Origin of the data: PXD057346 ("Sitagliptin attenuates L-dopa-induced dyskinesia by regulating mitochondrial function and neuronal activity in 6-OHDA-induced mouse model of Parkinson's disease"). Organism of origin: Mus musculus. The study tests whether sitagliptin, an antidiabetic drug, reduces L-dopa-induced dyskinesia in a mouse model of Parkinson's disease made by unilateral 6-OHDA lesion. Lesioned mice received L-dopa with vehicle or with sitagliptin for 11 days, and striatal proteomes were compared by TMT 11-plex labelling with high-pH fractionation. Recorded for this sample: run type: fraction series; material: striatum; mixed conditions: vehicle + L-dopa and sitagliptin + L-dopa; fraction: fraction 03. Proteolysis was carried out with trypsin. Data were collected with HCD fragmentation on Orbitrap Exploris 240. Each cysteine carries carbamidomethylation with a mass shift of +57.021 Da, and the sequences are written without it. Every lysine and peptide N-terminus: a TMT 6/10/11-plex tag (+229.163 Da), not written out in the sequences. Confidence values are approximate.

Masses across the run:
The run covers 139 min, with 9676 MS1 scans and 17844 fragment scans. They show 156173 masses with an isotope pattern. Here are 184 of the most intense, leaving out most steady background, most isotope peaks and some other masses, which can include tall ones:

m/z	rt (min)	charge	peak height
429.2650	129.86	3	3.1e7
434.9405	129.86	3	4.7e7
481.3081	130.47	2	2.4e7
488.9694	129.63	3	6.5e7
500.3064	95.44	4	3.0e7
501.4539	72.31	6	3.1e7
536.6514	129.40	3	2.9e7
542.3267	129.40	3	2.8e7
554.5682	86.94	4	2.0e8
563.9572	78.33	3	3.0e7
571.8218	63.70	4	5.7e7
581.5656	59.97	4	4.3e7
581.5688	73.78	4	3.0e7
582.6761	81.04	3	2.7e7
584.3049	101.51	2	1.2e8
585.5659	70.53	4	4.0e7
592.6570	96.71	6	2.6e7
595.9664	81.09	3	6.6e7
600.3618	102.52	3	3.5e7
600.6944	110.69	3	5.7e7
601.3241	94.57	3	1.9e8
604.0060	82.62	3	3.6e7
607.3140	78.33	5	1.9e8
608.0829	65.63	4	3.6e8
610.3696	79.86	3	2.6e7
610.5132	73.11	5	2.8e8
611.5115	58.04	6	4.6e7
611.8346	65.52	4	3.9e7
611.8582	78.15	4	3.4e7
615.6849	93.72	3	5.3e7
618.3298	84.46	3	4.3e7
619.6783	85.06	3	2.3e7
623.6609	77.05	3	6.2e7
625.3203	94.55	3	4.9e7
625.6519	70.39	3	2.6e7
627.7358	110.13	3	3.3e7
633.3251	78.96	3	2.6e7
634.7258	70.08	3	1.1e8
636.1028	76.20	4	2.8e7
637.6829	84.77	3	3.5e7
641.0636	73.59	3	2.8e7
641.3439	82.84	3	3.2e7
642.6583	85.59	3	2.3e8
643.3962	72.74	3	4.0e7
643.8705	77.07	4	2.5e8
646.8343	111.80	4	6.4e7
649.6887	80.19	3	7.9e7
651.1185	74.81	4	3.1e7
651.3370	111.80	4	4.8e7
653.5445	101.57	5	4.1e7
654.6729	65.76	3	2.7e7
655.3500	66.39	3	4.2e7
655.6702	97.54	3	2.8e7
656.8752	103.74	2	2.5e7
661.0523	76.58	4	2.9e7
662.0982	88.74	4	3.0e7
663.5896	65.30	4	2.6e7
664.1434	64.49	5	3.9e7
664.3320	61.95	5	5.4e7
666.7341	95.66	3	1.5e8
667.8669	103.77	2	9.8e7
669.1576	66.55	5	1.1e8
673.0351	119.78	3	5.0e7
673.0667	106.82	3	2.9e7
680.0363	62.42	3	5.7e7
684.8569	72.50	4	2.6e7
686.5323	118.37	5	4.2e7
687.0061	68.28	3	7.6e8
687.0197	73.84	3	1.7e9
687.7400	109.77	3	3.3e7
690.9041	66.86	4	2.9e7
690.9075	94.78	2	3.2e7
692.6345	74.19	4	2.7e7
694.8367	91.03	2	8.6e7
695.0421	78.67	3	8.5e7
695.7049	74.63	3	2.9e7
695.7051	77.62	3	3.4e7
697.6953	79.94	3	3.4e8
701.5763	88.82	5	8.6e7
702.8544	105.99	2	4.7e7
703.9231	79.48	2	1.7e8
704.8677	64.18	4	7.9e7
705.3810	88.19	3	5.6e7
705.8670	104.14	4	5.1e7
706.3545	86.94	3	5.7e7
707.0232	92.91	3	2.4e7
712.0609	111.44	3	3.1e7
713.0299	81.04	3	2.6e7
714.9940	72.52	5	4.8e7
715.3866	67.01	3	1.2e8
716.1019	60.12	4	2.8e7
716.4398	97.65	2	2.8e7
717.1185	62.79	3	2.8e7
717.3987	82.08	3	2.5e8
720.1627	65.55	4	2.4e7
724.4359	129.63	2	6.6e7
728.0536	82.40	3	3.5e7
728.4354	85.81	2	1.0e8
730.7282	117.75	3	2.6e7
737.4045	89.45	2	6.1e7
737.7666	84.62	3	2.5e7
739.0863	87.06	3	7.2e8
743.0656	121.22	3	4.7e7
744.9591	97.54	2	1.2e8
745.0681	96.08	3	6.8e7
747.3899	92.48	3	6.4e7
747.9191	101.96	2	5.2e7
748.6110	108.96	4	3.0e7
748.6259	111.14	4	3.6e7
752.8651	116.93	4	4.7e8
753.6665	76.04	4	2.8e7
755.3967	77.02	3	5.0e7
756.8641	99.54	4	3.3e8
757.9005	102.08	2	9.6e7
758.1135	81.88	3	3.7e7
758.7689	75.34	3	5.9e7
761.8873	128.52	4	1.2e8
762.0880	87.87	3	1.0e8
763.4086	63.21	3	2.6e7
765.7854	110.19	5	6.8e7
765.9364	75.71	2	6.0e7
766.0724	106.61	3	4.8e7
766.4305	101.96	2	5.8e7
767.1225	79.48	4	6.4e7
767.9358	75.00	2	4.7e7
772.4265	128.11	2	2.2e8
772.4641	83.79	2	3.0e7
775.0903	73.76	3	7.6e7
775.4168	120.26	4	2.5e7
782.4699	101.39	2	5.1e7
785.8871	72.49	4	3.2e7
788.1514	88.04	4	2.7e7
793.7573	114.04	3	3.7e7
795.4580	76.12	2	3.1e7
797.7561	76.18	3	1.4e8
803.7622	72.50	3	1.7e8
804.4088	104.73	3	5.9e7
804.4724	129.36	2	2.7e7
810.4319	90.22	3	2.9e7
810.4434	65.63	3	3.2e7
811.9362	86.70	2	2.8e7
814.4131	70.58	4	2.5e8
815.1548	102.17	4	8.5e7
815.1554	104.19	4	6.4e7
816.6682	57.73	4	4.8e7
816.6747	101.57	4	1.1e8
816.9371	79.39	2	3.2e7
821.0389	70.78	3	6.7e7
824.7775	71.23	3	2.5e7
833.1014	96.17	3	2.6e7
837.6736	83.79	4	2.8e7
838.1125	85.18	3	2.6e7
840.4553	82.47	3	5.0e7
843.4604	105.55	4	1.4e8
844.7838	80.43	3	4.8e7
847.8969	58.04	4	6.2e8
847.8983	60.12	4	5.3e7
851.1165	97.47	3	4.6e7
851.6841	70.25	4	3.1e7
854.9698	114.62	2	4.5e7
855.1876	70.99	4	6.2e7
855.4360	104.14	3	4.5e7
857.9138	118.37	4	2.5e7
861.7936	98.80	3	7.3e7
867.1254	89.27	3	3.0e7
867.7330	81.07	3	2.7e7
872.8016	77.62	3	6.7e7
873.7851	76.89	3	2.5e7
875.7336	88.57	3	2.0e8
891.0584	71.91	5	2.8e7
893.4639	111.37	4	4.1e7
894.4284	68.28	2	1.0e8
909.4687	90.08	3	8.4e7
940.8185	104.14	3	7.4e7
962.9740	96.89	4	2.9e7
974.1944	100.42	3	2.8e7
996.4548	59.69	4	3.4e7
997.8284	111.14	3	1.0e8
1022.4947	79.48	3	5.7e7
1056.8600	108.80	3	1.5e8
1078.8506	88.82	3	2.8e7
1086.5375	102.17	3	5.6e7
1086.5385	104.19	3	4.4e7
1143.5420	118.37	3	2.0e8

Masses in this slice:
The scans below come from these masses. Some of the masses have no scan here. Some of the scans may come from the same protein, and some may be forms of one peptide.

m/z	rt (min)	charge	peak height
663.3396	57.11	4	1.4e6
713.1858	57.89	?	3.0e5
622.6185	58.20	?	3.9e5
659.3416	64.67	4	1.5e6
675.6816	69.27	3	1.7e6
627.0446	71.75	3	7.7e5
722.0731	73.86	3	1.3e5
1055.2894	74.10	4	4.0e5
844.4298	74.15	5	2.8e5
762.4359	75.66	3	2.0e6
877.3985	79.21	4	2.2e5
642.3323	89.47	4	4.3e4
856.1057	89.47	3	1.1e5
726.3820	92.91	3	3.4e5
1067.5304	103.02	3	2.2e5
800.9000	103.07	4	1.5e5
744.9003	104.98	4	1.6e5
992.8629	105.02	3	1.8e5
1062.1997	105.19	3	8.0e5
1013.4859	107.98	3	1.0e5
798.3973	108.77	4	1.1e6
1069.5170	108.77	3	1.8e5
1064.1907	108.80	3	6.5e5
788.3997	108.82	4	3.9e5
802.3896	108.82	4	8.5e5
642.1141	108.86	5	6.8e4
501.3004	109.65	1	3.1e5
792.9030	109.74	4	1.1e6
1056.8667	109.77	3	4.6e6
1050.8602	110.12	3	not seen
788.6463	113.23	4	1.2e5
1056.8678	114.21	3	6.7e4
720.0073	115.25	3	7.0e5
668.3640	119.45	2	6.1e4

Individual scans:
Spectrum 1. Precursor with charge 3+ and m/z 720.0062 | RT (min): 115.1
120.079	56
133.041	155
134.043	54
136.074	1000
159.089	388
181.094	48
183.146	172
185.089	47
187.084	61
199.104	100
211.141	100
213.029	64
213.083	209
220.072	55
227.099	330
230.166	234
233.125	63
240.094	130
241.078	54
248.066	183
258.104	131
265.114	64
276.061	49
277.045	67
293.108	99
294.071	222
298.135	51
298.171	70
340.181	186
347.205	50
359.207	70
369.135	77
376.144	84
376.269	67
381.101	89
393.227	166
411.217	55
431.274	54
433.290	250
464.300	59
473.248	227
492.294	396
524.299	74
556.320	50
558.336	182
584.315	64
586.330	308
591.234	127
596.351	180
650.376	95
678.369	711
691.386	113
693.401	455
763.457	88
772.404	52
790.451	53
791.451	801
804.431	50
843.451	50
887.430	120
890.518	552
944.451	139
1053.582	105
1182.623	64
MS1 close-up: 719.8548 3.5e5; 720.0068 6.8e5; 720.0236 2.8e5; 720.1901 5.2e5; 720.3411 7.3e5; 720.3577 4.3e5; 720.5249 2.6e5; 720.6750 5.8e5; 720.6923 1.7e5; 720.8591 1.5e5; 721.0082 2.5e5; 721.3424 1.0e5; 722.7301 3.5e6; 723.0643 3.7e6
Fragment annotation:
immonium C(cam)	133.041
y1	134.043
immonium Y	136.074
immonium W	159.089
int PL-28	183.146
int PL	211.141
int SC-28	220.072
whole tag	230.166
int EQ-18	240.094
int SC	248.066
int EQ	258.104
int YE-28	265.114
y2-18	276.061
int YE	293.108
y2	294.071
int PLS	298.171
y3	381.101
b1	393.227
a2	464.300
b2	492.294
y5	591.234
a3	650.376
b3	678.369
a4	763.457
b4	791.451
b5	890.518
b6	1053.582
b7	1182.623
Proposed peptides:
* YVWLVYEQEQPLSCD | 99%

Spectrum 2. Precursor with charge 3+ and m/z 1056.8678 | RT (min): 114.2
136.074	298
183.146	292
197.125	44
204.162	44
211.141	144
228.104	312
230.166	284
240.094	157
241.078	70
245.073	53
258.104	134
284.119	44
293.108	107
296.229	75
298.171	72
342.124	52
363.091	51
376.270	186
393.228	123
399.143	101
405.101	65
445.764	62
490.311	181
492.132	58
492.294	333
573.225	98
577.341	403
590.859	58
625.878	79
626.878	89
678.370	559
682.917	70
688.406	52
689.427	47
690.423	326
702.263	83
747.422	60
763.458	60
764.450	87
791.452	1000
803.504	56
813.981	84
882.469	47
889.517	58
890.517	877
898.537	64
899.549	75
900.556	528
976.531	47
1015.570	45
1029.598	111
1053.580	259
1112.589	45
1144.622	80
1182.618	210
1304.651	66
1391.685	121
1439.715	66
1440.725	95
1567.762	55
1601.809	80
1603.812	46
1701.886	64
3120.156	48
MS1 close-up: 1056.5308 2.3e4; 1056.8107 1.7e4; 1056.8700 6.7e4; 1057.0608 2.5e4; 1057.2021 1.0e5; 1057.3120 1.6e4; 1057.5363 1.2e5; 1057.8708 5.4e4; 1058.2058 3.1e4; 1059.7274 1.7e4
Against scan 1, the neutral mass is about 1010.58 Da heavier. Shared peaks include that scan's b1, b2, b3, b4, b5, b6 and b7. Shifted by that mass: that scan's y1 to 1144.622 (y8 here), y2 to 1304.651 (y9 here), y3 to 1391.685 (y10 here), y5 to 1601.809 (y12 here).
Fragment annotation:
immonium Y	136.074
int PL-28	183.146
int PL	211.141
whole tag	230.166
int EQ-18	240.094
int DE	245.073
int EQ	258.104
int YE	293.108
int PLS	298.171
int DEP	342.124
int SCD	363.091
y1	376.270
b1	393.228
int CDE	405.101
y2	490.311
int SCDE	492.132
b2	492.294
int PLSCD	573.225
y3	577.341
b3	678.370
y4	690.423
int PLSCDE	702.263
a4	763.458
b4	791.452
y5	803.504
b5	890.517
y6	900.556
y7	1029.598
b6	1053.580
y8	1144.622
b7	1182.618
y9	1304.651
y10	1391.685
b9	1439.715
b9 isotope	1440.725
b10	1567.762
y12	1601.809
Proposed peptides:
* YVWLVYEQEQPLSCDEPILSNK | 99%

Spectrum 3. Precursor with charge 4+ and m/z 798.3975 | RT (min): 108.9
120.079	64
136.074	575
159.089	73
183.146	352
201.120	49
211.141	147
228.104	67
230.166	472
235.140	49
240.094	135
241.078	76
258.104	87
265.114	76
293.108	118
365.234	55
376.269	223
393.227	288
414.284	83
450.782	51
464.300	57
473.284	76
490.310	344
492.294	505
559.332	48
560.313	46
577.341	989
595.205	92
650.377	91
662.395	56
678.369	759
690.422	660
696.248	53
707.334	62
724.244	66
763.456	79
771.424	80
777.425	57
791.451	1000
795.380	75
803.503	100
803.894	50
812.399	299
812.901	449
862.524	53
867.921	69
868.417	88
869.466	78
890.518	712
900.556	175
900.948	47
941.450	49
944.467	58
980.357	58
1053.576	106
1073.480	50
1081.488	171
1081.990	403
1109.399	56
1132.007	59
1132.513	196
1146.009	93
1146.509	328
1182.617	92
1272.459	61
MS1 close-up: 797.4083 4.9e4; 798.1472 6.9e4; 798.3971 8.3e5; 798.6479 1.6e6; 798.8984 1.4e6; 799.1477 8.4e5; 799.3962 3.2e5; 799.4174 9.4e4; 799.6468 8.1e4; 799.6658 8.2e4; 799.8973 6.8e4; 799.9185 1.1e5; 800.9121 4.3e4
Against scan 2, the neutral mass is about 21.98 Da heavier. The peaks in common include scan 2's b6, b7, y1, y2, y3, y4, y5 and y6.
Fragment annotation:
immonium Y	136.074
immonium W	159.089
int PL-28	183.146
int LS	201.120
int PL	211.141
whole tag	230.166
int EQ-18	240.094
int EQ	258.104
int YE-28	265.114
int YE	293.108
a1	365.234
y1	376.269
b1	393.227
y6(2+)	450.782
a2	464.300
y2-17	473.284
y2	490.310
b2	492.294
y3-18	559.332
y3-17	560.313
y3	577.341
int PLSCD[Cation:Na]	595.205
a3	650.377
b3	678.369
y4	690.422
y10(2+)	707.334
int PLSCD[Cation:Na]E	724.244
a4	763.456
b4	791.451
y5	803.503
y12-17(2+)	803.894
y12(2+)	812.399
y12(2+) isotope	812.901
a5	862.524
y13-17(2+)	867.921
y13-17(2+) isotope	868.417
b5	890.518
y6	900.556
b6	1053.576
b7	1182.617
Proposed peptides:
* YVWLVYEQEQPLSCDEPILSNK with a sodium ion in place of a proton (+21.982 Da) (unlocalised) | 90%

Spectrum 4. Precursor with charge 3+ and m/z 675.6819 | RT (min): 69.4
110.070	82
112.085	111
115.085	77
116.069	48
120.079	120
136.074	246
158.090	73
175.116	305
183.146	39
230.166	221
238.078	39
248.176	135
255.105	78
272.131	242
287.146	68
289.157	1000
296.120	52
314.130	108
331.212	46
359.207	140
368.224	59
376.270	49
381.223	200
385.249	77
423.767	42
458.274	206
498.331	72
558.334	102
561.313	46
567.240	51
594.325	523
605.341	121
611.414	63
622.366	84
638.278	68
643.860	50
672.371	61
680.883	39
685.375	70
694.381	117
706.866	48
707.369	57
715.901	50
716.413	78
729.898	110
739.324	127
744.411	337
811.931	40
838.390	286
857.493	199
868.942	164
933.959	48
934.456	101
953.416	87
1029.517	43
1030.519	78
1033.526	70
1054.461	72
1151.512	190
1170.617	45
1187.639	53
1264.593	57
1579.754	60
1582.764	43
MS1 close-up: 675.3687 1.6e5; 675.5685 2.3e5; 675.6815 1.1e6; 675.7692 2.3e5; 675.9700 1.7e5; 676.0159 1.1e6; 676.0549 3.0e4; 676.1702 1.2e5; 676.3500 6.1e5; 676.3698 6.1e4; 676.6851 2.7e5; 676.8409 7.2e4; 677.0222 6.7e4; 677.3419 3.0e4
Fragment annotation:
immonium R-17	112.085
immonium F	120.079
immonium Y	136.074
y1-17	158.090
y1	175.116
whole tag	230.166
y2-17	272.131
y2	289.157
int PTD-18	296.120
int PTD	314.130
a1	331.212
b1	359.207
b4(2+)	381.223
b2	458.274
y4	567.240
b8(2+)	594.325
b3	605.341
y5	638.278
b9(2+)	643.860
b10-18(2+)	685.375
b10(2+)	694.381
b11(2+)	729.898
y6	739.324
b4-17	744.411
y7	838.390
b5-17	857.493
b13(2+)	868.942
y8	953.416
y9	1054.461
y10	1151.512
b8-17	1170.617
b8	1187.639
y11	1264.593
Proposed peptides:
* EVFRLPTDVTAYDNR | 99%

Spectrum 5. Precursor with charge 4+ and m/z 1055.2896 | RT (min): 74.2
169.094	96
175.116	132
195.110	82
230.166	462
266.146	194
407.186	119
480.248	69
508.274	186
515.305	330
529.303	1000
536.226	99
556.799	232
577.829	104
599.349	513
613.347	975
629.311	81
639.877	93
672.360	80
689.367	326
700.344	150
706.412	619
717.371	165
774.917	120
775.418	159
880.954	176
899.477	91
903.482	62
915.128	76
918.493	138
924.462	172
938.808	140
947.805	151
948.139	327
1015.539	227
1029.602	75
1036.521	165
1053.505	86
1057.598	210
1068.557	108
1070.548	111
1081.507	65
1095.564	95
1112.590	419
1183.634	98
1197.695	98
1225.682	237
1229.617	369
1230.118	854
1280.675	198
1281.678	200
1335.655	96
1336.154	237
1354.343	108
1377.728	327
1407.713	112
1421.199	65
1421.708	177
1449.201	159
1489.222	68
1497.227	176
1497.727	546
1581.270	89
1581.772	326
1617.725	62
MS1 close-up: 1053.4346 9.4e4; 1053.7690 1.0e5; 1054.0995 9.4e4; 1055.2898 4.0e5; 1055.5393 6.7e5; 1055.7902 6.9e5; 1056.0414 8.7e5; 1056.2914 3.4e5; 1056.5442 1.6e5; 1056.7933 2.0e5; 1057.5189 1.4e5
Fragment annotation:
int PA	169.094
y1	175.116
int PP	195.110
whole tag	230.166
int PAP	266.146
int PPPD	407.186
y4	480.248
y9(2+)	508.274
b9(2+)	529.303
int PPEPD	536.226
y10(2+)	556.799
b10(2+)	577.829
b11(2+)	613.347
b7	629.311
y13(2+)	689.367
b8	700.344
y6	706.412
b14(2+)	774.917
b14(2+) isotope	775.418
b16(2+)	880.954
y8	918.493
b26(3+)	947.805
b26(3+) isotope	948.139
y9	1015.539
a9	1029.602
b9	1057.598
y10-17	1095.564
y10	1112.590
y11	1183.634
a11	1197.695
b11	1225.682
y23(2+)	1229.617
y23(2+) isotope	1230.118
y12	1280.675
y12 isotope	1281.678
y25(2+)	1335.655
y25(2+) isotope	1336.154
y13	1377.728
b26(2+)	1421.199
b26(2+) isotope	1421.708
y28(2+)	1497.227
y28(2+) isotope	1497.727
y30(2+)	1581.270
Proposed peptides:
* GGGGGGGAKPAPPEPDYRPPAPCPAAPPAPPPDILAAYR | 90%

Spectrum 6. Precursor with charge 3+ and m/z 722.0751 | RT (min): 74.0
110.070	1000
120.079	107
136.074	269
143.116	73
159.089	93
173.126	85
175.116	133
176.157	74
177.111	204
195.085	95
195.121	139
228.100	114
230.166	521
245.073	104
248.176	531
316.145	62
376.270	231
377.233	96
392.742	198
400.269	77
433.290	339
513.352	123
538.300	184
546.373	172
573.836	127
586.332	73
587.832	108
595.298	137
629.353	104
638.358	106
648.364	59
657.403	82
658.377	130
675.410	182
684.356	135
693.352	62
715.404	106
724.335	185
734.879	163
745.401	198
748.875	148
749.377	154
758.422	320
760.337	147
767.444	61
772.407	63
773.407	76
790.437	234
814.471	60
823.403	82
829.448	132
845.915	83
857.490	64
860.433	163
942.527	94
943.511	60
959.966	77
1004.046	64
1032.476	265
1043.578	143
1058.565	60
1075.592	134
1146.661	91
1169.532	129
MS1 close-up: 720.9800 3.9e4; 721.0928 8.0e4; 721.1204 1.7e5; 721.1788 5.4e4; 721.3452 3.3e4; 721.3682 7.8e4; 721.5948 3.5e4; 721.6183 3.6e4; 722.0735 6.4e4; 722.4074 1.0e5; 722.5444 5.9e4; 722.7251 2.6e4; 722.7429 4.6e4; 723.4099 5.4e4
Fragment annotation:
immonium Y	136.074
whole tag	230.166
int TVD	316.145
y1	376.270
b5(2+)	392.742
y2	433.290
b8(2+)	538.300
y3	546.373
b9(2+)	587.832
b10-18(2+)	629.353
b10(2+)	638.358
y4-18	657.403
y4	675.410
b12(2+)	745.401
b5-17	767.444
y5-17	773.407
y5	790.437
b8-17	1058.565
b8	1075.592
Proposed peptides:
* ALRVDYAGVTVDELGK | 99%

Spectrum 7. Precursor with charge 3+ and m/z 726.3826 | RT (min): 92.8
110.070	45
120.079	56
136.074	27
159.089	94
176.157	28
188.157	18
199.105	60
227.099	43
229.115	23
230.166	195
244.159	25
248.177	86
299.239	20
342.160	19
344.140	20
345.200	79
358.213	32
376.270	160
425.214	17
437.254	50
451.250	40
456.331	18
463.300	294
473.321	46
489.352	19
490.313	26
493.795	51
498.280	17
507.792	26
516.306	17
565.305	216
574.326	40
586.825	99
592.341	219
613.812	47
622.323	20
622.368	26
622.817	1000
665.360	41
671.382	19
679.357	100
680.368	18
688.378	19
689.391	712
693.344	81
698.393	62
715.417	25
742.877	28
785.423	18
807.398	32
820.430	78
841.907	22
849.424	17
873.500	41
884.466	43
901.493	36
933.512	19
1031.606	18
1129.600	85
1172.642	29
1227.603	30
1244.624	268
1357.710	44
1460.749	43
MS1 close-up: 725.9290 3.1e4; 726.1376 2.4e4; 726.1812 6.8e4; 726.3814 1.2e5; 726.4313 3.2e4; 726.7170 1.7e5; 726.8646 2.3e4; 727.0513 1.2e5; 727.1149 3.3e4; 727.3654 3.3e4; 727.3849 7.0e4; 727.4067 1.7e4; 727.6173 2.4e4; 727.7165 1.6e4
Fragment annotation:
immonium W	159.089
int PE-28	199.105
int PE	227.099
int LD	229.115
whole tag	230.166
int LDD	344.140
y4(2+)	345.200
b4(2+)	358.213
y1	376.270
b5(2+)	451.250
y2	463.300
b2-17	498.280
b6(2+)	507.792
b7(2+)	565.305
y3-18	574.326
y3	592.341
b8-18(2+)	613.812
b8(2+)	622.817
y4-18	671.382
b9(2+)	679.357
y4	689.391
b4-17	698.393
b4	715.417
y5	820.430
a5	873.500
b5-17	884.466
b5	901.493
y6	933.512
b7	1129.600
b8-17	1227.603
b8	1244.624
b9	1357.710
Proposed peptides:
* RELSWLDDLMPESK | 99%

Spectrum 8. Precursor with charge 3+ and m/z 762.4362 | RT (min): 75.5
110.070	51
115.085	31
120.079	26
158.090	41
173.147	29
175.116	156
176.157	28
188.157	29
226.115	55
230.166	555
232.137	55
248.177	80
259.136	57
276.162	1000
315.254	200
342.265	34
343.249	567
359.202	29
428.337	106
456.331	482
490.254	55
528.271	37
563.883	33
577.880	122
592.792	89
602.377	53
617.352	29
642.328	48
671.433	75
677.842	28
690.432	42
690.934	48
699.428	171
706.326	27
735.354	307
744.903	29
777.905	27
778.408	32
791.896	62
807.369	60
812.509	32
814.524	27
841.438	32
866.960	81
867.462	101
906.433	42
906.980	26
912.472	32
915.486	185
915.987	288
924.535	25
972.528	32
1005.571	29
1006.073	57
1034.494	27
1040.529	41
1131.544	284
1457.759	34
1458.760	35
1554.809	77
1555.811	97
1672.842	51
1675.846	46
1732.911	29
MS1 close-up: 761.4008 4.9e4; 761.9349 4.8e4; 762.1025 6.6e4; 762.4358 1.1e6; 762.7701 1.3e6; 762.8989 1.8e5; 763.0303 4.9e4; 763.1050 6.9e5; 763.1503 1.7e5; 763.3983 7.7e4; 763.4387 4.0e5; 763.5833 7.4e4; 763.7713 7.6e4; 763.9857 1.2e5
Fragment annotation:
immonium F	120.079
y1-17	158.090
y1	175.116
int PQ	226.115
whole tag	230.166
y2-17	259.136
y2	276.162
a1	315.254
b1	343.249
a2	428.337
b2	456.331
y4	490.254
b6(2+)	577.880
int PFK	602.377
b8(2+)	690.432
b8(2+) isotope	690.934
int PPFK	699.428
y6	706.326
y11(2+)	744.903
y7	807.369
y13(2+)	866.960
y13(2+) isotope	867.462
y8	906.433
y14-17(2+)	906.980
y14(2+)	915.486
y14(2+) isotope	915.987
int PPFKPQ	924.535
b14(2+)	1005.571
b14(2+) isotope	1006.073
y9	1034.494
y10	1131.544
y13	1732.911
Proposed peptides:
* LLPPFKPQVTSEVDTR | 99%

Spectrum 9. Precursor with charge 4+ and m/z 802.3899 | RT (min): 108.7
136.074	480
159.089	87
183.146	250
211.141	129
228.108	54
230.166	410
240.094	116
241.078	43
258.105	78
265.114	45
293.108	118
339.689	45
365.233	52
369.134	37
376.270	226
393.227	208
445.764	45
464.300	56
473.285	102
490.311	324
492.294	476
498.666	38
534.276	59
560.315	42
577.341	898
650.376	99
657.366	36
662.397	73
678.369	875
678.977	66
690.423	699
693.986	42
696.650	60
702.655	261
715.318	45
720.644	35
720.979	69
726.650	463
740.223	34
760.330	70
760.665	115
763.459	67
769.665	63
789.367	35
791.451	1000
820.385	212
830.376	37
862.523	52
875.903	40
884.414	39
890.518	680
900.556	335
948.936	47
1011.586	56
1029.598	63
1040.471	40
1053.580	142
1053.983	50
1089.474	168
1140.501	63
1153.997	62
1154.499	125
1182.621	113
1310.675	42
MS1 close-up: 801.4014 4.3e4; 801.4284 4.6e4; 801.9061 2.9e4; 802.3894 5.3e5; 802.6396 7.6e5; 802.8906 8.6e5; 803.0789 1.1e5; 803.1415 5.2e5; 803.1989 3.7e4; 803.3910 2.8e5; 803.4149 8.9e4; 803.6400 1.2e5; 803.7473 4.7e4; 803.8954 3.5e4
Compared with scan 2, this peptide measures about 37.95 Da heavier. Recurring here: that scan's b6, b7, y1, y2, y3, y4, y6 and y7.
Fragment annotation:
immonium Y	136.074
immonium W	159.089
int PL-28	183.146
int PL	211.141
whole tag	230.166
int EQ-18	240.094
int EQ	258.105
int YE-28	265.114
int YE	293.108
a1	365.233
y1	376.270
b1	393.227
a2	464.300
y2-17	473.285
y2	490.311
b2	492.294
y3-17	560.315
y3	577.341
a3	650.376
b3	678.369
y4	690.423
y10(2+)	715.318
a4	763.459
b4	791.451
y12(2+)	820.385
a5	862.523
y13-17(2+)	875.903
y13(2+)	884.414
b5	890.518
y6	900.556
y14(2+)	948.936
y7-18	1011.586
y7	1029.598
b6	1053.580
b7	1182.621
b8	1310.675
Proposed peptides:
* YVWLVYEQEQPLSCDEPILSNK, carrying a calcium ion in place of two protons (+37.947 Da) at an undetermined site | 90%

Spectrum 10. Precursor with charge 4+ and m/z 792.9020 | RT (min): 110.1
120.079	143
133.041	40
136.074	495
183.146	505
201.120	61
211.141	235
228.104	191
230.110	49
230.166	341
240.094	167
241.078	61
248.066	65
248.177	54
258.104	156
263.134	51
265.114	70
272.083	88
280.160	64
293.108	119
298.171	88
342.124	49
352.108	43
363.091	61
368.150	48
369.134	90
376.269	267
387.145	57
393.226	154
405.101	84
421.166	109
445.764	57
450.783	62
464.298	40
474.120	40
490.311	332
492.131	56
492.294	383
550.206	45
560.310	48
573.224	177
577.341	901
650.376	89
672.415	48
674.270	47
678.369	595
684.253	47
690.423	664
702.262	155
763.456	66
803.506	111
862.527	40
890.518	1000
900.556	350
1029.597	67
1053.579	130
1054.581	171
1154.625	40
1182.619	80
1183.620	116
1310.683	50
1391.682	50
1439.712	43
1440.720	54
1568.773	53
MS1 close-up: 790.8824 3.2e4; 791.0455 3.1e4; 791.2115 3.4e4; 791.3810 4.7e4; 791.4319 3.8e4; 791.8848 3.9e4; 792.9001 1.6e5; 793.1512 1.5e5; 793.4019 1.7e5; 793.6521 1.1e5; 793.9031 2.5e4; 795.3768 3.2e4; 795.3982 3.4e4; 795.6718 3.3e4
The same neutral mass as scan 2, at another charge, but 4 min earlier. Recurring here: that scan's y1, y2, y3, y4, y5, y6, y7 and y10.
Fragment annotation:
immonium C(cam)	133.041
immonium Y	136.074
int PL-28	183.146
int LS	201.120
int PL	211.141
int EQ-28	230.110
whole tag	230.166
int EQ-18	240.094
int SC	248.066
int EQ	258.104
int VY	263.134
int YE-28	265.114
int PLS-18	280.160
int YE	293.108
int PLS	298.171
int DEP	342.124
int SCD	363.091
int EQE-18	369.134
y1	376.269
int EQE	387.145
b1	393.226
int CDE	405.101
int YEQ	421.166
y6(2+)	450.783
a2	464.298
y2	490.311
int SCDE	492.131
b2	492.294
int YEQE	550.206
y3-17	560.310
int PLSCD	573.224
y3	577.341
a3	650.376
y4-18	672.415
b3	678.369
y4	690.423
int PLSCDE	702.262
y5	803.506
a5	862.527
b5	890.518
y6	900.556
y7	1029.597
b6	1053.579
b6 isotope	1054.581
a7	1154.625
b7	1182.619
b7 isotope	1183.620
b8	1310.683
y10	1391.682
b9	1439.712
b9 isotope	1440.720
Proposed peptides:
* YVWLVYEQEQPLSCDEPILSNK | 99%

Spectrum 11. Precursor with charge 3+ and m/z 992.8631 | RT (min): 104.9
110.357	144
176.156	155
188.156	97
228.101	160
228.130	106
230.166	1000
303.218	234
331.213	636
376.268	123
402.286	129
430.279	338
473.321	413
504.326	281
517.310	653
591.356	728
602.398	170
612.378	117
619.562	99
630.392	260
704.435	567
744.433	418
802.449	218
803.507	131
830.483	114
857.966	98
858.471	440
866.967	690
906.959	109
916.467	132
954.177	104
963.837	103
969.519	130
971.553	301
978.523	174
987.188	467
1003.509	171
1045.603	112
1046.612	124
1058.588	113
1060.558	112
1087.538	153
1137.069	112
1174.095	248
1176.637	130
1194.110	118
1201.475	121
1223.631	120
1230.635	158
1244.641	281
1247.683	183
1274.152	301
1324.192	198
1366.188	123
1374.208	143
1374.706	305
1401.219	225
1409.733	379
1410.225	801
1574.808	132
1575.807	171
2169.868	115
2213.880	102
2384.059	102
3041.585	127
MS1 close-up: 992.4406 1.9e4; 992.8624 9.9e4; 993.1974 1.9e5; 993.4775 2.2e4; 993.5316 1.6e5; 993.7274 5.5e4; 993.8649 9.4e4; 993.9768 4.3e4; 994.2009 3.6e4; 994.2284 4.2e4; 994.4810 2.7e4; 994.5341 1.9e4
Fragment annotation:
int LN	228.130
whole tag	230.166
a1	303.218
b1	331.213
a2	402.286
b2	430.279
y3	504.326
b3	517.310
y4	591.356
a4	602.398
b4-18	612.378
b4	630.392
y5	704.435
b5	744.433
y13(2+)	802.449
y6	803.507
a6	830.483
y14-18(2+)	857.966
b6	858.471
y14(2+)	866.967
b7	971.553
prec-17(3+)	987.188
y17(2+)	1003.509
y8	1045.603
y8 isotope	1046.612
b8	1058.588
b18(2+)	1087.538
b19(2+)	1137.069
y20(2+)	1174.095
y9	1176.637
y21(2+)	1230.635
b10	1244.641
y10	1247.683
y22(2+)	1274.152
Proposed peptides:
* TVSLNNLSADEVTRAMQNVLSGKA | 99%

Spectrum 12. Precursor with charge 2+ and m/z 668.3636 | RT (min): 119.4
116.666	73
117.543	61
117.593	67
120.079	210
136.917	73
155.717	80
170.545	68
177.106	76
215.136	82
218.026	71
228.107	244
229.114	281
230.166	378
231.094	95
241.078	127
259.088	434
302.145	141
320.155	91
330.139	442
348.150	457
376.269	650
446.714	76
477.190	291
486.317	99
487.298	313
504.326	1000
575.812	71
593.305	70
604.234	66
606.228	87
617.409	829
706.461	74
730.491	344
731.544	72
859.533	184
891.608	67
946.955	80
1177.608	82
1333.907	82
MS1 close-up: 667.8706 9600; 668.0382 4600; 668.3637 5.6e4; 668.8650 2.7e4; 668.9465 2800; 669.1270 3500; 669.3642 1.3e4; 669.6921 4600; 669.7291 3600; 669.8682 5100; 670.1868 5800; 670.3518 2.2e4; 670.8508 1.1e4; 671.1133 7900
Fragment annotation: no ion series assigned
Proposed peptides: unidentified

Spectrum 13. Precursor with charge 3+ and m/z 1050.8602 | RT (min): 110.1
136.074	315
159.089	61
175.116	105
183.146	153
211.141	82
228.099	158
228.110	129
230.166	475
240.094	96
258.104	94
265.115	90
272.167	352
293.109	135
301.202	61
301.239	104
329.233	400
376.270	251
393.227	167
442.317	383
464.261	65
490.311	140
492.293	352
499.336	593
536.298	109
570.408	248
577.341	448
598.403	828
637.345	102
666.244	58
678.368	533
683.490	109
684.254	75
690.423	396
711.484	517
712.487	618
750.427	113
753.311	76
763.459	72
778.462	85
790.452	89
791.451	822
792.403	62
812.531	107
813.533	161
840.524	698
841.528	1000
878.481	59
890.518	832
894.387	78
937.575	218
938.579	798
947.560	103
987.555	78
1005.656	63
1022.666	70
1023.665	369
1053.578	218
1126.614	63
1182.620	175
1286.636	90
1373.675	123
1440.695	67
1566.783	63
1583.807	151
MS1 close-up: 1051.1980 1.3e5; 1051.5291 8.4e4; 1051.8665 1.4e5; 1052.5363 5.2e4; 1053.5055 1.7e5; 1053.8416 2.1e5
Relative to scan 10, this peptide measures about 18.02 Da lighter. Shared peaks include scan 10's b3, b5, b6, b7, y1, y2, y3 and y4. Moved by the same mass: scan 10's y10 to 1373.675.
Fragment annotation:
immonium Y	136.074
immonium W	159.089
whole tag	230.166
y1	376.270
b1	393.227
y2	490.311
b2	492.293
y3	577.341
b3	678.368
int PLSCD[Dehydrated]E	684.254
y4	690.423
a4	763.459
b4	791.451
y12(2+)	792.403
b5	890.518
b6	1053.578
y8	1126.614
b7	1182.620
y9	1286.636
y10	1373.675
y12-17	1566.783
y12	1583.807
Proposed peptides:
* YVWLVYEQEQPLSCD[Dehydrated]EPILSNK | 55%
* YVWLVYEQEQPLSCDE[Dehydrated]PILSNK | 30%
Positional isomers that this scan does not fully resolve.

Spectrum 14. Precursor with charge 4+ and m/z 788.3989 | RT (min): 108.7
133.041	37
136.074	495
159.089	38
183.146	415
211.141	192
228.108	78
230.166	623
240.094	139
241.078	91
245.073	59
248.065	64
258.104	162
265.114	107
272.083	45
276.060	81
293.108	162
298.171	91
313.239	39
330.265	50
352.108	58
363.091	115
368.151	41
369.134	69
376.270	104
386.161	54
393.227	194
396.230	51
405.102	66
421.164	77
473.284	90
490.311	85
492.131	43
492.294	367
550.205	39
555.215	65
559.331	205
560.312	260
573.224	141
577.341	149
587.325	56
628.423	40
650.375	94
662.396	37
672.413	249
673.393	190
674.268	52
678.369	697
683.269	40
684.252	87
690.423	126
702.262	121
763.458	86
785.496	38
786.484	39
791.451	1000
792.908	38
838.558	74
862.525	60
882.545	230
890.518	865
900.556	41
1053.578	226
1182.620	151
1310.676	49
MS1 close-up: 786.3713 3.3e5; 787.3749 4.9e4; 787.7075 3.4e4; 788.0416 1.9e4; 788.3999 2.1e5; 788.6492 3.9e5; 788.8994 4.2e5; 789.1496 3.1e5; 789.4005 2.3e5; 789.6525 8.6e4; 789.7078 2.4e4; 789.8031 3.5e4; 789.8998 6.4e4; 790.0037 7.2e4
Fragment annotation: no ion series assigned
Proposed peptides: unidentified

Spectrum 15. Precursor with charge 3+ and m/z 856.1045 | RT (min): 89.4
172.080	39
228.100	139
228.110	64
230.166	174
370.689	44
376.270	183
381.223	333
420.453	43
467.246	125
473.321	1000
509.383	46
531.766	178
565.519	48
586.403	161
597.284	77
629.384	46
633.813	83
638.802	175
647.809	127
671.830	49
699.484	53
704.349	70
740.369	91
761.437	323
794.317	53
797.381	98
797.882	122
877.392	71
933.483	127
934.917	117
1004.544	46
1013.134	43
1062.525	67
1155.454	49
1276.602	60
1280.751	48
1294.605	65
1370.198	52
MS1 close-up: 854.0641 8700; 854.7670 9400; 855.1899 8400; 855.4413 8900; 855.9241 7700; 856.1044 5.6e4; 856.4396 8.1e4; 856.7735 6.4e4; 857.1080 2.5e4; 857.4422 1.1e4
Fragment annotation:
whole tag	230.166
y1	376.270
b4(2+)	381.223
b6(2+)	467.246
y2	473.321
b7(2+)	531.766
y3	586.403
b8(2+)	597.284
b3-17	629.384
b9-18(2+)	638.802
b9(2+)	647.809
y4	699.484
b10(2+)	704.349
b4	761.437
b12(2+)	797.381
b12(2+) isotope	797.882
b13(2+)	877.392
b6	933.483
b7	1062.525
b9-18	1276.602
b9	1294.605
Proposed peptides:
* RFLDGDEMTLADCNLLPK | 99%

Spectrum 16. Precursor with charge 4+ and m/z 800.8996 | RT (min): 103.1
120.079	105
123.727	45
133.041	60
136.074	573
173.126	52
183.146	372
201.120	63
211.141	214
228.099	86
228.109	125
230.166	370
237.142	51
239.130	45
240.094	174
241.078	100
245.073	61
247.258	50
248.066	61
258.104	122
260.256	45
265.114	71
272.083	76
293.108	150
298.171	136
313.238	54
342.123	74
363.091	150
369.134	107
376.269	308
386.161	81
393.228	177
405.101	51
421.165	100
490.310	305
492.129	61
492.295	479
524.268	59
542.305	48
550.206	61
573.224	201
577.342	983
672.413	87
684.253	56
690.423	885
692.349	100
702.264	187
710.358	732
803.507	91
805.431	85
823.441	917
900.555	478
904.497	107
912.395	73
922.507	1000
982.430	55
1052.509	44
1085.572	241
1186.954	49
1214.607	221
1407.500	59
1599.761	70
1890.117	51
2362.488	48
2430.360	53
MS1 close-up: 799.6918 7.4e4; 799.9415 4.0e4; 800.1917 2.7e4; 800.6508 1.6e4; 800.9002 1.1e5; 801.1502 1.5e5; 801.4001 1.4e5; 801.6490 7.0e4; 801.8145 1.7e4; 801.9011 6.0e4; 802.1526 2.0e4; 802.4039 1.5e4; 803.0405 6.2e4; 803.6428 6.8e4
Compared with scan 2, the neutral mass is about 31.99 Da heavier. The peaks in common include scan 2's b1, b2, y1, y2, y3, y4, y5 and y6. Shifted by that mass: that scan's b3 to 710.358, b4 to 823.441, b5 to 922.507, b6 to 1085.572, b7 to 1214.607.
Fragment annotation:
immonium C(cam)	133.041
immonium Y	136.074
int LS-28	173.126
int PL-28	183.146
int LS	201.120
int PL	211.141
whole tag	230.166
int EQ-18	240.094
int DE	245.073
int SC	248.066
int EQ	258.104
int YE-28	265.114
int YE	293.108
int PLS	298.171
int DEP	342.123
int SCD	363.091
y1	376.269
int QEQ	386.161
b1	393.228
int CDE	405.101
int YEQ	421.165
y2	490.310
int SCDE	492.129
b2	492.295
int YEQE	550.206
int PLSCD	573.224
y3	577.342
y4-18	672.413
y4	690.423
b3-18	692.349
int PLSCDE	702.264
b3	710.358
y5	803.507
b4-18	805.431
b4	823.441
y6	900.555
b5-18	904.497
b5	922.507
b6	1085.572
b7	1214.607
b10	1599.761
Proposed peptides:
* YVW[Dioxidation]LVYEQEQPLSCDEPILSNK | 90%

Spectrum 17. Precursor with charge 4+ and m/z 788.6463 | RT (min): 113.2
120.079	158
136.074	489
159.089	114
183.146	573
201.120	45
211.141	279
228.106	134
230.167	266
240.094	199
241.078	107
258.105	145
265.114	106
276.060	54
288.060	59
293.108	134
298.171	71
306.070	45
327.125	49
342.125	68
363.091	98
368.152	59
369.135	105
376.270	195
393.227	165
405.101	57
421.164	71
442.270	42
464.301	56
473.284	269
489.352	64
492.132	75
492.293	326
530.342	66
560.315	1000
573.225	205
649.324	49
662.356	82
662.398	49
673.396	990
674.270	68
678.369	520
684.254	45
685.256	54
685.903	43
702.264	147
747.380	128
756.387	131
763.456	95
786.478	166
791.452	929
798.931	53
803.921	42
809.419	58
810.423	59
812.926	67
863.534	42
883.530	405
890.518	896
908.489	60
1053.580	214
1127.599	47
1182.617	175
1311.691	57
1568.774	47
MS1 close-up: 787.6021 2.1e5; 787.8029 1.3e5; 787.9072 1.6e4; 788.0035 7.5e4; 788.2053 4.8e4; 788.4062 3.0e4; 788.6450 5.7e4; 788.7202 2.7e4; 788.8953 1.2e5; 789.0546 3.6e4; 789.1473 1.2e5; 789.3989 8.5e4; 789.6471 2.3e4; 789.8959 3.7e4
Relative to scan 10, the neutral mass is about 17.02 Da lighter. Shared peaks include that scan's b1, b2, b3, b5, b6, b7 and y1. Moved by the same mass: scan 10's y2 to 473.284, y3 to 560.315, y4 to 673.396, y5 to 786.478, y6 to 883.530.
Fragment annotation:
immonium Y	136.074
immonium W	159.089
int PL-28	183.146
int LS	201.120
int PL	211.141
whole tag	230.167
int EQ-18	240.094
int EQ	258.105
int YE-28	265.114
int CD	276.060
int YE	293.108
int PLS	298.171
int DEP	342.125
int SCD	363.091
y1	376.270
b1	393.227
int CDE	405.101
int YEQ	421.164
y6(2+)	442.270
a2	464.301
y2	473.284
int SCDE	492.132
b2	492.293
y3	560.315
int PLSCD	573.225
y4	673.396
b3	678.369
int PLSCDE	702.264
a4	763.456
y5	786.478
b4	791.452
y6	883.530
b5	890.518
b6	1053.580
y8	1127.599
b7	1182.617
Proposed peptides:
* YVWLVYEQEQPLSCDEPILSN[Ammonia-loss]K | 75%

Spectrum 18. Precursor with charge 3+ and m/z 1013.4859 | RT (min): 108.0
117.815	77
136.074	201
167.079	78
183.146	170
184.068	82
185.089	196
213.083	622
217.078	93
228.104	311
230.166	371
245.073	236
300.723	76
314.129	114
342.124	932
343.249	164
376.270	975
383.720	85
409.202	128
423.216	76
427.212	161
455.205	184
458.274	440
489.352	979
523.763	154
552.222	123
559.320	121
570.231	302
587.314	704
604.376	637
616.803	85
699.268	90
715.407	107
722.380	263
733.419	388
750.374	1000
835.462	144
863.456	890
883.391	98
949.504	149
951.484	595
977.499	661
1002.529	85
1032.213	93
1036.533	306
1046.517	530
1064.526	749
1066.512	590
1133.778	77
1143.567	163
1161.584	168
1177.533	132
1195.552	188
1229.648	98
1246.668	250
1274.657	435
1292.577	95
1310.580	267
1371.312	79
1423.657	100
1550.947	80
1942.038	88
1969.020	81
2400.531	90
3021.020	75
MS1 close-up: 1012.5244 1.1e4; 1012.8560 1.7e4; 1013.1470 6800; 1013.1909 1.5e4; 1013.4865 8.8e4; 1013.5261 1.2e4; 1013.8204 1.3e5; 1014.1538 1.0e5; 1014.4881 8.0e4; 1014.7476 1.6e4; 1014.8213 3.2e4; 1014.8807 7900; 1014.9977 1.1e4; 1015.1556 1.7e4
Fragment annotation:
immonium Y	136.074
int SP-18	167.079
int SP	185.089
int PD	213.083
int DE-28	217.078
whole tag	230.166
int DE	245.073
int PDE	342.124
b1	343.249
y1	376.270
int PLPD	423.216
int LPDE	455.205
b2	458.274
y2	489.352
a3	559.320
int PDEID	570.231
b3	587.314
y3	604.376
int PDEIDE	699.268
y4-18	715.407
a4	722.380
y4	733.419
b4	750.374
a5	835.462
b5	863.456
a6	949.504
y6	951.484
b6	977.499
a7	1036.533
b7-18	1046.517
b7	1064.526
y7	1066.512
b8-18	1143.567
b8	1161.584
y8-18	1177.533
y8	1195.552
a9	1246.668
b9	1274.657
y9-18	1292.577
y9	1310.580
y10	1423.657
Proposed peptides:
* LDEYLNSPLPDEIDEN[Deamidated]SMEDIK | 99%

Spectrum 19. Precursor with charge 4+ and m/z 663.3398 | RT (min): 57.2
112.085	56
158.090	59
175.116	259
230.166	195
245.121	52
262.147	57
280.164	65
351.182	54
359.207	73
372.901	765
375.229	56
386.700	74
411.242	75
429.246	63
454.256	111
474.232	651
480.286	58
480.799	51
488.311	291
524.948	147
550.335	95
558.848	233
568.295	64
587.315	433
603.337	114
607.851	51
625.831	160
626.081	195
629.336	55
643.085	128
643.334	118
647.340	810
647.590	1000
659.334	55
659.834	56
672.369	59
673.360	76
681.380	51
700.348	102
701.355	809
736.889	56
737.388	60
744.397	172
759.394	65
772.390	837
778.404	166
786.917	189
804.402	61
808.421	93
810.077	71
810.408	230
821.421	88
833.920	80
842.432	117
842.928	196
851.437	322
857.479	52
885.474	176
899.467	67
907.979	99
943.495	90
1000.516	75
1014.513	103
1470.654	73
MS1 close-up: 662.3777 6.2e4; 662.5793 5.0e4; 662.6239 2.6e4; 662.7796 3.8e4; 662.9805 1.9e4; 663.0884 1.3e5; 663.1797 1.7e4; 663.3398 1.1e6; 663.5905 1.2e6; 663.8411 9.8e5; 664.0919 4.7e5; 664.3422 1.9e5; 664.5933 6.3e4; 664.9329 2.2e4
Fragment annotation:
immonium R-17	112.085
y1-17	158.090
y1	175.116
whole tag	230.166
y2-17	245.121
y2	262.147
b1	359.207
y7(3+)	372.901
y3	375.229
y8(3+)	411.242
y9(3+)	454.256
b2	474.232
y4	488.311
y7-17(2+)	550.335
y7(2+)	558.848
b3	587.315
y5	603.337
y8-17(2+)	607.851
prec-64(4+)	647.340
prec-64(4+) isotope	647.590
y9-17(2+)	672.369
a4	673.360
b4	701.355
y10-17(2+)	736.889
y10-17(2+) isotope	737.388
a5	744.397
b5	772.390
y11-17(2+)	810.408
a6	857.479
b6	885.474
b7	1014.513
b11-64	1470.654
Proposed peptides:
* EDINAIEM[Oxidation]EEDKRDLISR | 99%

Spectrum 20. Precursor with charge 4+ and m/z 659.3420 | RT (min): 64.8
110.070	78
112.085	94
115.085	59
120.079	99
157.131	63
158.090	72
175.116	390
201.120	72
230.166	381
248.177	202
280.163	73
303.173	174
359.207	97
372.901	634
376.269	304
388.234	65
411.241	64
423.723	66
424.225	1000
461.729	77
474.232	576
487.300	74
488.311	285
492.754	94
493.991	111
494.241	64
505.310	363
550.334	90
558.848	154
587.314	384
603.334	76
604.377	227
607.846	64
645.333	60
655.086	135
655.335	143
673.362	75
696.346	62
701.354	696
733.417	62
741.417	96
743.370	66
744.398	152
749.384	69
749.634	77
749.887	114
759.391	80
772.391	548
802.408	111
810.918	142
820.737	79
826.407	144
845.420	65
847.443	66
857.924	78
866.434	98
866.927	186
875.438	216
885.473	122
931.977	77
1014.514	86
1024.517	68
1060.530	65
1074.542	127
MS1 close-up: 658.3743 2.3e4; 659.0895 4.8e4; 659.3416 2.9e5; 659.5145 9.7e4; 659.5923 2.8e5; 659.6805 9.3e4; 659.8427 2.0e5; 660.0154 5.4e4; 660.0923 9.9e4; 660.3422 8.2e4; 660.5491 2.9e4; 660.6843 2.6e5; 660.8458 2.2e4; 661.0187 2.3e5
Relative to scan 19, the neutral mass is about 15.99 Da lighter. The peaks in common include scan 19's b6, b7, y1, y4, y5, y7(2+), y7(3+) and y8(3+).
Fragment annotation:
immonium R-17	112.085
y1-17	158.090
y1	175.116
int IS	201.120
whole tag	230.166
b1	359.207
y7(3+)	372.901
y8(3+)	411.241
b2	474.232
y4	488.311
y7-17(2+)	550.334
y7(2+)	558.848
b3	587.314
y5	603.334
y8-17(2+)	607.846
y14(3+)	645.333
prec-17(4+)	655.086
prec-17(4+) isotope	655.335
a4	673.362
b4	701.354
y6-18	741.417
a5	744.398
y17(3+)	759.391
b5	772.391
y11-17(2+)	802.408
y11(2+)	810.918
y12-18(2+)	866.434
y12-17(2+)	866.927
y12(2+)	875.438
b6	885.473
y13(2+)	931.977
b7	1014.514
y15(2+)	1024.517
Proposed peptides:
* EDINAIEMEEDKRDLISR | 99%

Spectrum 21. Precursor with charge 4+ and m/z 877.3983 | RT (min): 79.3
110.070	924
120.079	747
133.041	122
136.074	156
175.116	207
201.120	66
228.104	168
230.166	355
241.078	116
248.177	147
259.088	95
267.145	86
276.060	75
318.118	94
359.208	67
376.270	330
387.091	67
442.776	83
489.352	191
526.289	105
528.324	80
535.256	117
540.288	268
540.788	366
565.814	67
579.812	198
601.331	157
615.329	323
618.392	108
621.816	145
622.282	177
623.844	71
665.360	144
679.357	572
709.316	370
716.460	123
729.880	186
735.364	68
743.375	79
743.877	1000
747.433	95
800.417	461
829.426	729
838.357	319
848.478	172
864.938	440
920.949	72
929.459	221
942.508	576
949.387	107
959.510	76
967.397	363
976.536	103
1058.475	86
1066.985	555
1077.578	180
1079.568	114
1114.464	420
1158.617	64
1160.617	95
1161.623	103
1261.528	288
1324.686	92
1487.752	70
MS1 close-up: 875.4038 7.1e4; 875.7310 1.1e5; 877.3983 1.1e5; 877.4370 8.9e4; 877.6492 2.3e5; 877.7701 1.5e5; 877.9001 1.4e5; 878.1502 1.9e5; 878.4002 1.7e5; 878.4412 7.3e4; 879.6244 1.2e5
Fragment annotation:
immonium F	120.079
immonium C(cam)	133.041
y1	175.116
int SL	201.120
whole tag	230.166
int EE-18	241.078
int EE	259.088
int CD	276.060
y2-17	318.118
b1	359.208
b4(2+)	442.776
y4	535.256
b6(2+)	579.812
b7(2+)	615.329
y5	622.282
b8(2+)	679.357
y6	709.316
b2	716.460
b9-17(2+)	735.364
b9(2+)	743.877
b10(2+)	800.417
y7	838.357
b11(2+)	864.938
b12-17(2+)	920.949
b12(2+)	929.459
y8-18	949.387
y8	967.397
b14-17(2+)	1058.475
b14(2+)	1066.985
y9	1114.464
b6	1158.617
y10	1261.528
Proposed peptides:
* EKPACNAQELEECDIFFEESSSLCR | 99%
Looks chimeric with: INAWDLHYYM[Oxidation]TQTEELK, 3+, precursor 877.10. Ions: y1 376.270, y2 489.352, b3 528.324, y3 618.392, y4 747.433, b5 829.426, y5 848.478, b6 942.508, y6 976.536, y7 1077.578, b7 1079.568

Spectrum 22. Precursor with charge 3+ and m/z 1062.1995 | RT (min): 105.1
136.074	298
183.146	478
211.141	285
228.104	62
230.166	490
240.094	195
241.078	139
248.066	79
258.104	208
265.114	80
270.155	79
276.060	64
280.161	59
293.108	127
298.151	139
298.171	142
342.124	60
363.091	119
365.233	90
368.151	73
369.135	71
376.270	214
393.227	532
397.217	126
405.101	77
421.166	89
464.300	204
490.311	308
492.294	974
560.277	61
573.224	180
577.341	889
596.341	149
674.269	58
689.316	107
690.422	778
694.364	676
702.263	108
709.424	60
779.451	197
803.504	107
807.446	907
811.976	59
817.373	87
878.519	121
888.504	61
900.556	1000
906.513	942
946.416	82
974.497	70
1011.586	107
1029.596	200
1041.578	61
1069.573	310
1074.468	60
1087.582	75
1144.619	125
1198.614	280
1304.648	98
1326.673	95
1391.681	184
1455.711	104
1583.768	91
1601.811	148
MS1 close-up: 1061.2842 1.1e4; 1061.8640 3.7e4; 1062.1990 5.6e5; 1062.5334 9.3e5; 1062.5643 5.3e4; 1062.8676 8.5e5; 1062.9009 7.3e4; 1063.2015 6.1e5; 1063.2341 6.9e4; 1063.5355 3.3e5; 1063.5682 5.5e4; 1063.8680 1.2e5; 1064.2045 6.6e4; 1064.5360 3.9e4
Relative to scan 2, the neutral mass is about 16.00 Da heavier. Recurring here: scan 2's y4, y5, y6, y7, y8, y9, y10 and y12. Moved by the same mass: that scan's b3 to 694.364, b4 to 807.446, b5 to 906.513, b6 to 1069.573, b7 to 1198.614.
Fragment annotation:
immonium Y	136.074
int PL-28	183.146
int PL	211.141
whole tag	230.166
int EQ-18	240.094
int SC	248.066
int EQ	258.104
int YE-28	265.114
int CD	276.060
int PLS-18	280.161
int YE	293.108
int PLS	298.171
int DEP	342.124
int SCD	363.091
a1	365.233
y1	376.270
b1	393.227
int CDE	405.101
int YEQ	421.166
a2	464.300
y2	490.311
b2	492.294
int PLSCD	573.224
y3	577.341
y4	690.422
b3	694.364
int PLSCDE	702.263
a4	779.451
y5	803.504
b4	807.446
a5	878.519
b5-18	888.504
y6	900.556
b5	906.513
y7-18	1011.586
y7	1029.596
a6	1041.578
b6	1069.573
y8	1144.619
b7	1198.614
y9	1304.648
b8	1326.673
y10	1391.681
b9	1455.711
b10	1583.768
y12	1601.811
Proposed peptides:
* YVW[Oxidation]LVYEQEQPLSCDEPILSNK | 90%

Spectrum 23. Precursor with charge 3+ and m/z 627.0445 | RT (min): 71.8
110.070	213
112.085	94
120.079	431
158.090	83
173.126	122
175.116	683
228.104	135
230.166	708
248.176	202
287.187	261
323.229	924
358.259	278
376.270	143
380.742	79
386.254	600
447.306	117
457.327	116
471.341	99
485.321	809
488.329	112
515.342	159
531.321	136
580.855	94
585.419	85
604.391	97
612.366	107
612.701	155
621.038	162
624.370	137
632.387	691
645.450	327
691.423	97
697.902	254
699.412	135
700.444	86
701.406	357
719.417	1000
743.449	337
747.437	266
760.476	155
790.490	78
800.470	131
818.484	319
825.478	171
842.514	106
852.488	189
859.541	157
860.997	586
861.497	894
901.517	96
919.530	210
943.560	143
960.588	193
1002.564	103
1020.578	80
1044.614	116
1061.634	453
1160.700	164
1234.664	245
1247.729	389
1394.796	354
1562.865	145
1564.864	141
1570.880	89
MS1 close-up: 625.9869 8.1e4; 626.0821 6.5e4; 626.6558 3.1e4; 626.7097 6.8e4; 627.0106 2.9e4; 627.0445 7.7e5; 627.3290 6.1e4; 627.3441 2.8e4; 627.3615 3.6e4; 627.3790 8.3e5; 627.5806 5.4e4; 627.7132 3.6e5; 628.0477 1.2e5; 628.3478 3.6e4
Fragment annotation:
immonium R-17	112.085
immonium F	120.079
y1-17	158.090
y1	175.116
whole tag	230.166
b1	287.187
y3(2+)	323.229
a2	358.259
y4(2+)	380.742
b2	386.254
a3	457.327
int LK	471.341
b3	485.321
y2-17	515.342
y7(2+)	531.321
y8(2+)	580.855
a4	604.391
prec-18(3+)	621.038
y9(2+)	624.370
b4	632.387
y3	645.450
a5	691.423
y10(2+)	697.902
b5-18	701.406
b5	719.417
y4-17	743.449
y11(2+)	747.437
y4	760.476
a6	790.490
b6-18	800.470
b6	818.484
y5-17	842.514
y5	859.541
b7-18	901.517
b7	919.530
y6-17	943.560
y6	960.588
b8-18	1002.564
b8	1020.578
y7-17	1044.614
y7	1061.634
y8	1160.700
b10	1234.664
y9	1247.729
y10	1394.796
Proposed peptides:
* GVVFSVTTVDLKR | 99%

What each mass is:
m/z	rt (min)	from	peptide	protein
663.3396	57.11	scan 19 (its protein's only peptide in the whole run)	EDINAIEM[Oxidation]EEDKRDLISR	Rbm25 (rests on one peptide)
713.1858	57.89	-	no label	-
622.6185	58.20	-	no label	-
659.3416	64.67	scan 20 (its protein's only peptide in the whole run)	EDINAIEMEEDKRDLISR	Rbm25 (rests on one peptide)
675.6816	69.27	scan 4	EVFRLPTDVTAYDNR	Nudcd1
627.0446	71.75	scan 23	GVVFSVTTVDLKR	Clic4
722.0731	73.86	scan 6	ALRVDYAGVTVDELGK	Pebp1
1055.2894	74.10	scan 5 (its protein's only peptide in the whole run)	GGGGGGGAKPAPPEPDYRPPAPCPAAPPAPPPDILAAYR	Shf (rests on one peptide)
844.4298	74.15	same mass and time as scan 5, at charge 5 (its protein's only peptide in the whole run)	GGGGGGGAKPAPPEPDYRPPAPCPAAPPAPPPDILAAYR	Shf (rests on one peptide)
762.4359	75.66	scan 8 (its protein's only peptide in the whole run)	LLPPFKPQVTSEVDTR	Akt2 (rests on one peptide)
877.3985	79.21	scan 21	EKPACNAQELEECDIFFEESSSLCR	Nudcd1
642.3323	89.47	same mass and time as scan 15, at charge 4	RFLDGDEMTLADCNLLPK	Clic4
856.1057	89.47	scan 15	RFLDGDEMTLADCNLLPK	Clic4
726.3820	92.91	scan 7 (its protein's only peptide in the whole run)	RELSWLDDLMPESK	Slc4a10 (or a close relative) (rests on one peptide)
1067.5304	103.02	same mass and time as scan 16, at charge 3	YVW[Dioxidation]LVYEQEQPLSCDEPILSNK	Pebp1
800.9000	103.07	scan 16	YVW[Dioxidation]LVYEQEQPLSCDEPILSNK	Pebp1
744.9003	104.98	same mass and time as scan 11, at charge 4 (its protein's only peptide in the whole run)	TVSLNNLSADEVTRAMQNVLSGKA	Ndufa2 (rests on one peptide)
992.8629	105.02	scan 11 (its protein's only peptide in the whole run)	TVSLNNLSADEVTRAMQNVLSGKA	Ndufa2 (rests on one peptide)
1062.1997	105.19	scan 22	YVW[Oxidation]LVYEQEQPLSCDEPILSNK	Pebp1
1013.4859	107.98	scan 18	LDEYLNSPLPDEIDEN[Deamidated]SMEDIK	Clic4
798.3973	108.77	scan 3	YVWLVYEQEQPLSCDEPILSNK, carrying a sodium ion in place of a proton (+21.982 Da) at an undetermined site	Pebp1
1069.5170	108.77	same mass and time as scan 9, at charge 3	YVWLVYEQEQPLSCDEPILSNK, carrying a calcium ion in place of two protons (+37.947 Da) at an undetermined site	Pebp1
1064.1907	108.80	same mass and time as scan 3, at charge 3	YVWLVYEQEQPLSCDEPILSNK and a sodium ion in place of a proton (+21.982 Da), position not fixed by the fragments	Pebp1
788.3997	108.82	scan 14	no label	-
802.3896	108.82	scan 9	YVWLVYEQEQPLSCDEPILSNK and a calcium ion in place of two protons (+37.947 Da), position not fixed by the fragments	Pebp1
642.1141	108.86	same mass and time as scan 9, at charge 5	YVWLVYEQEQPLSCDEPILSNK with a calcium ion in place of two protons (+37.947 Da); the site is not settled	Pebp1
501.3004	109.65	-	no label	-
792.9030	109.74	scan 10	YVWLVYEQEQPLSCDEPILSNK	Pebp1
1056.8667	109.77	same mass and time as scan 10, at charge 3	YVWLVYEQEQPLSCDEPILSNK	Pebp1
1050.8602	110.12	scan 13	YVWLVYEQEQPLSCD[Dehydrated]EPILSNK (uncertain)	Pebp1, if the peptide is right
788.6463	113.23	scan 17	YVWLVYEQEQPLSCDEPILSN[Ammonia-loss]K (uncertain)	Pebp1, if the peptide is right
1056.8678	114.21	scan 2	YVWLVYEQEQPLSCDEPILSNK	Pebp1
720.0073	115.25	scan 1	YVWLVYEQEQPLSCD	Pebp1
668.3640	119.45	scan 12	no label	-

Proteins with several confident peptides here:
- Scans 1, 2, 3, 6, 9, 10, 16 and 22: 3 peptides of Phosphatidylethanolamine-binding protein 1 (Pebp1, P70296). These scans cover residues 24-39 and 120-141 of its 187 residues. Scans 13 and 17 may belong here too.
- Scans 4 and 21: 2 peptides of NudC domain-containing protein 1 (Nudcd1, A0A2K6EDK3). These scans cover residues 99-113 and 396-420 of its 581 residues.
- Scans 15, 18 and 23: 3 peptides of Chloride intracellular channel protein 4 (Clic4, Q9QYB1). These scans cover residues 49-61, 151-172 and 177-194 of its 253 residues.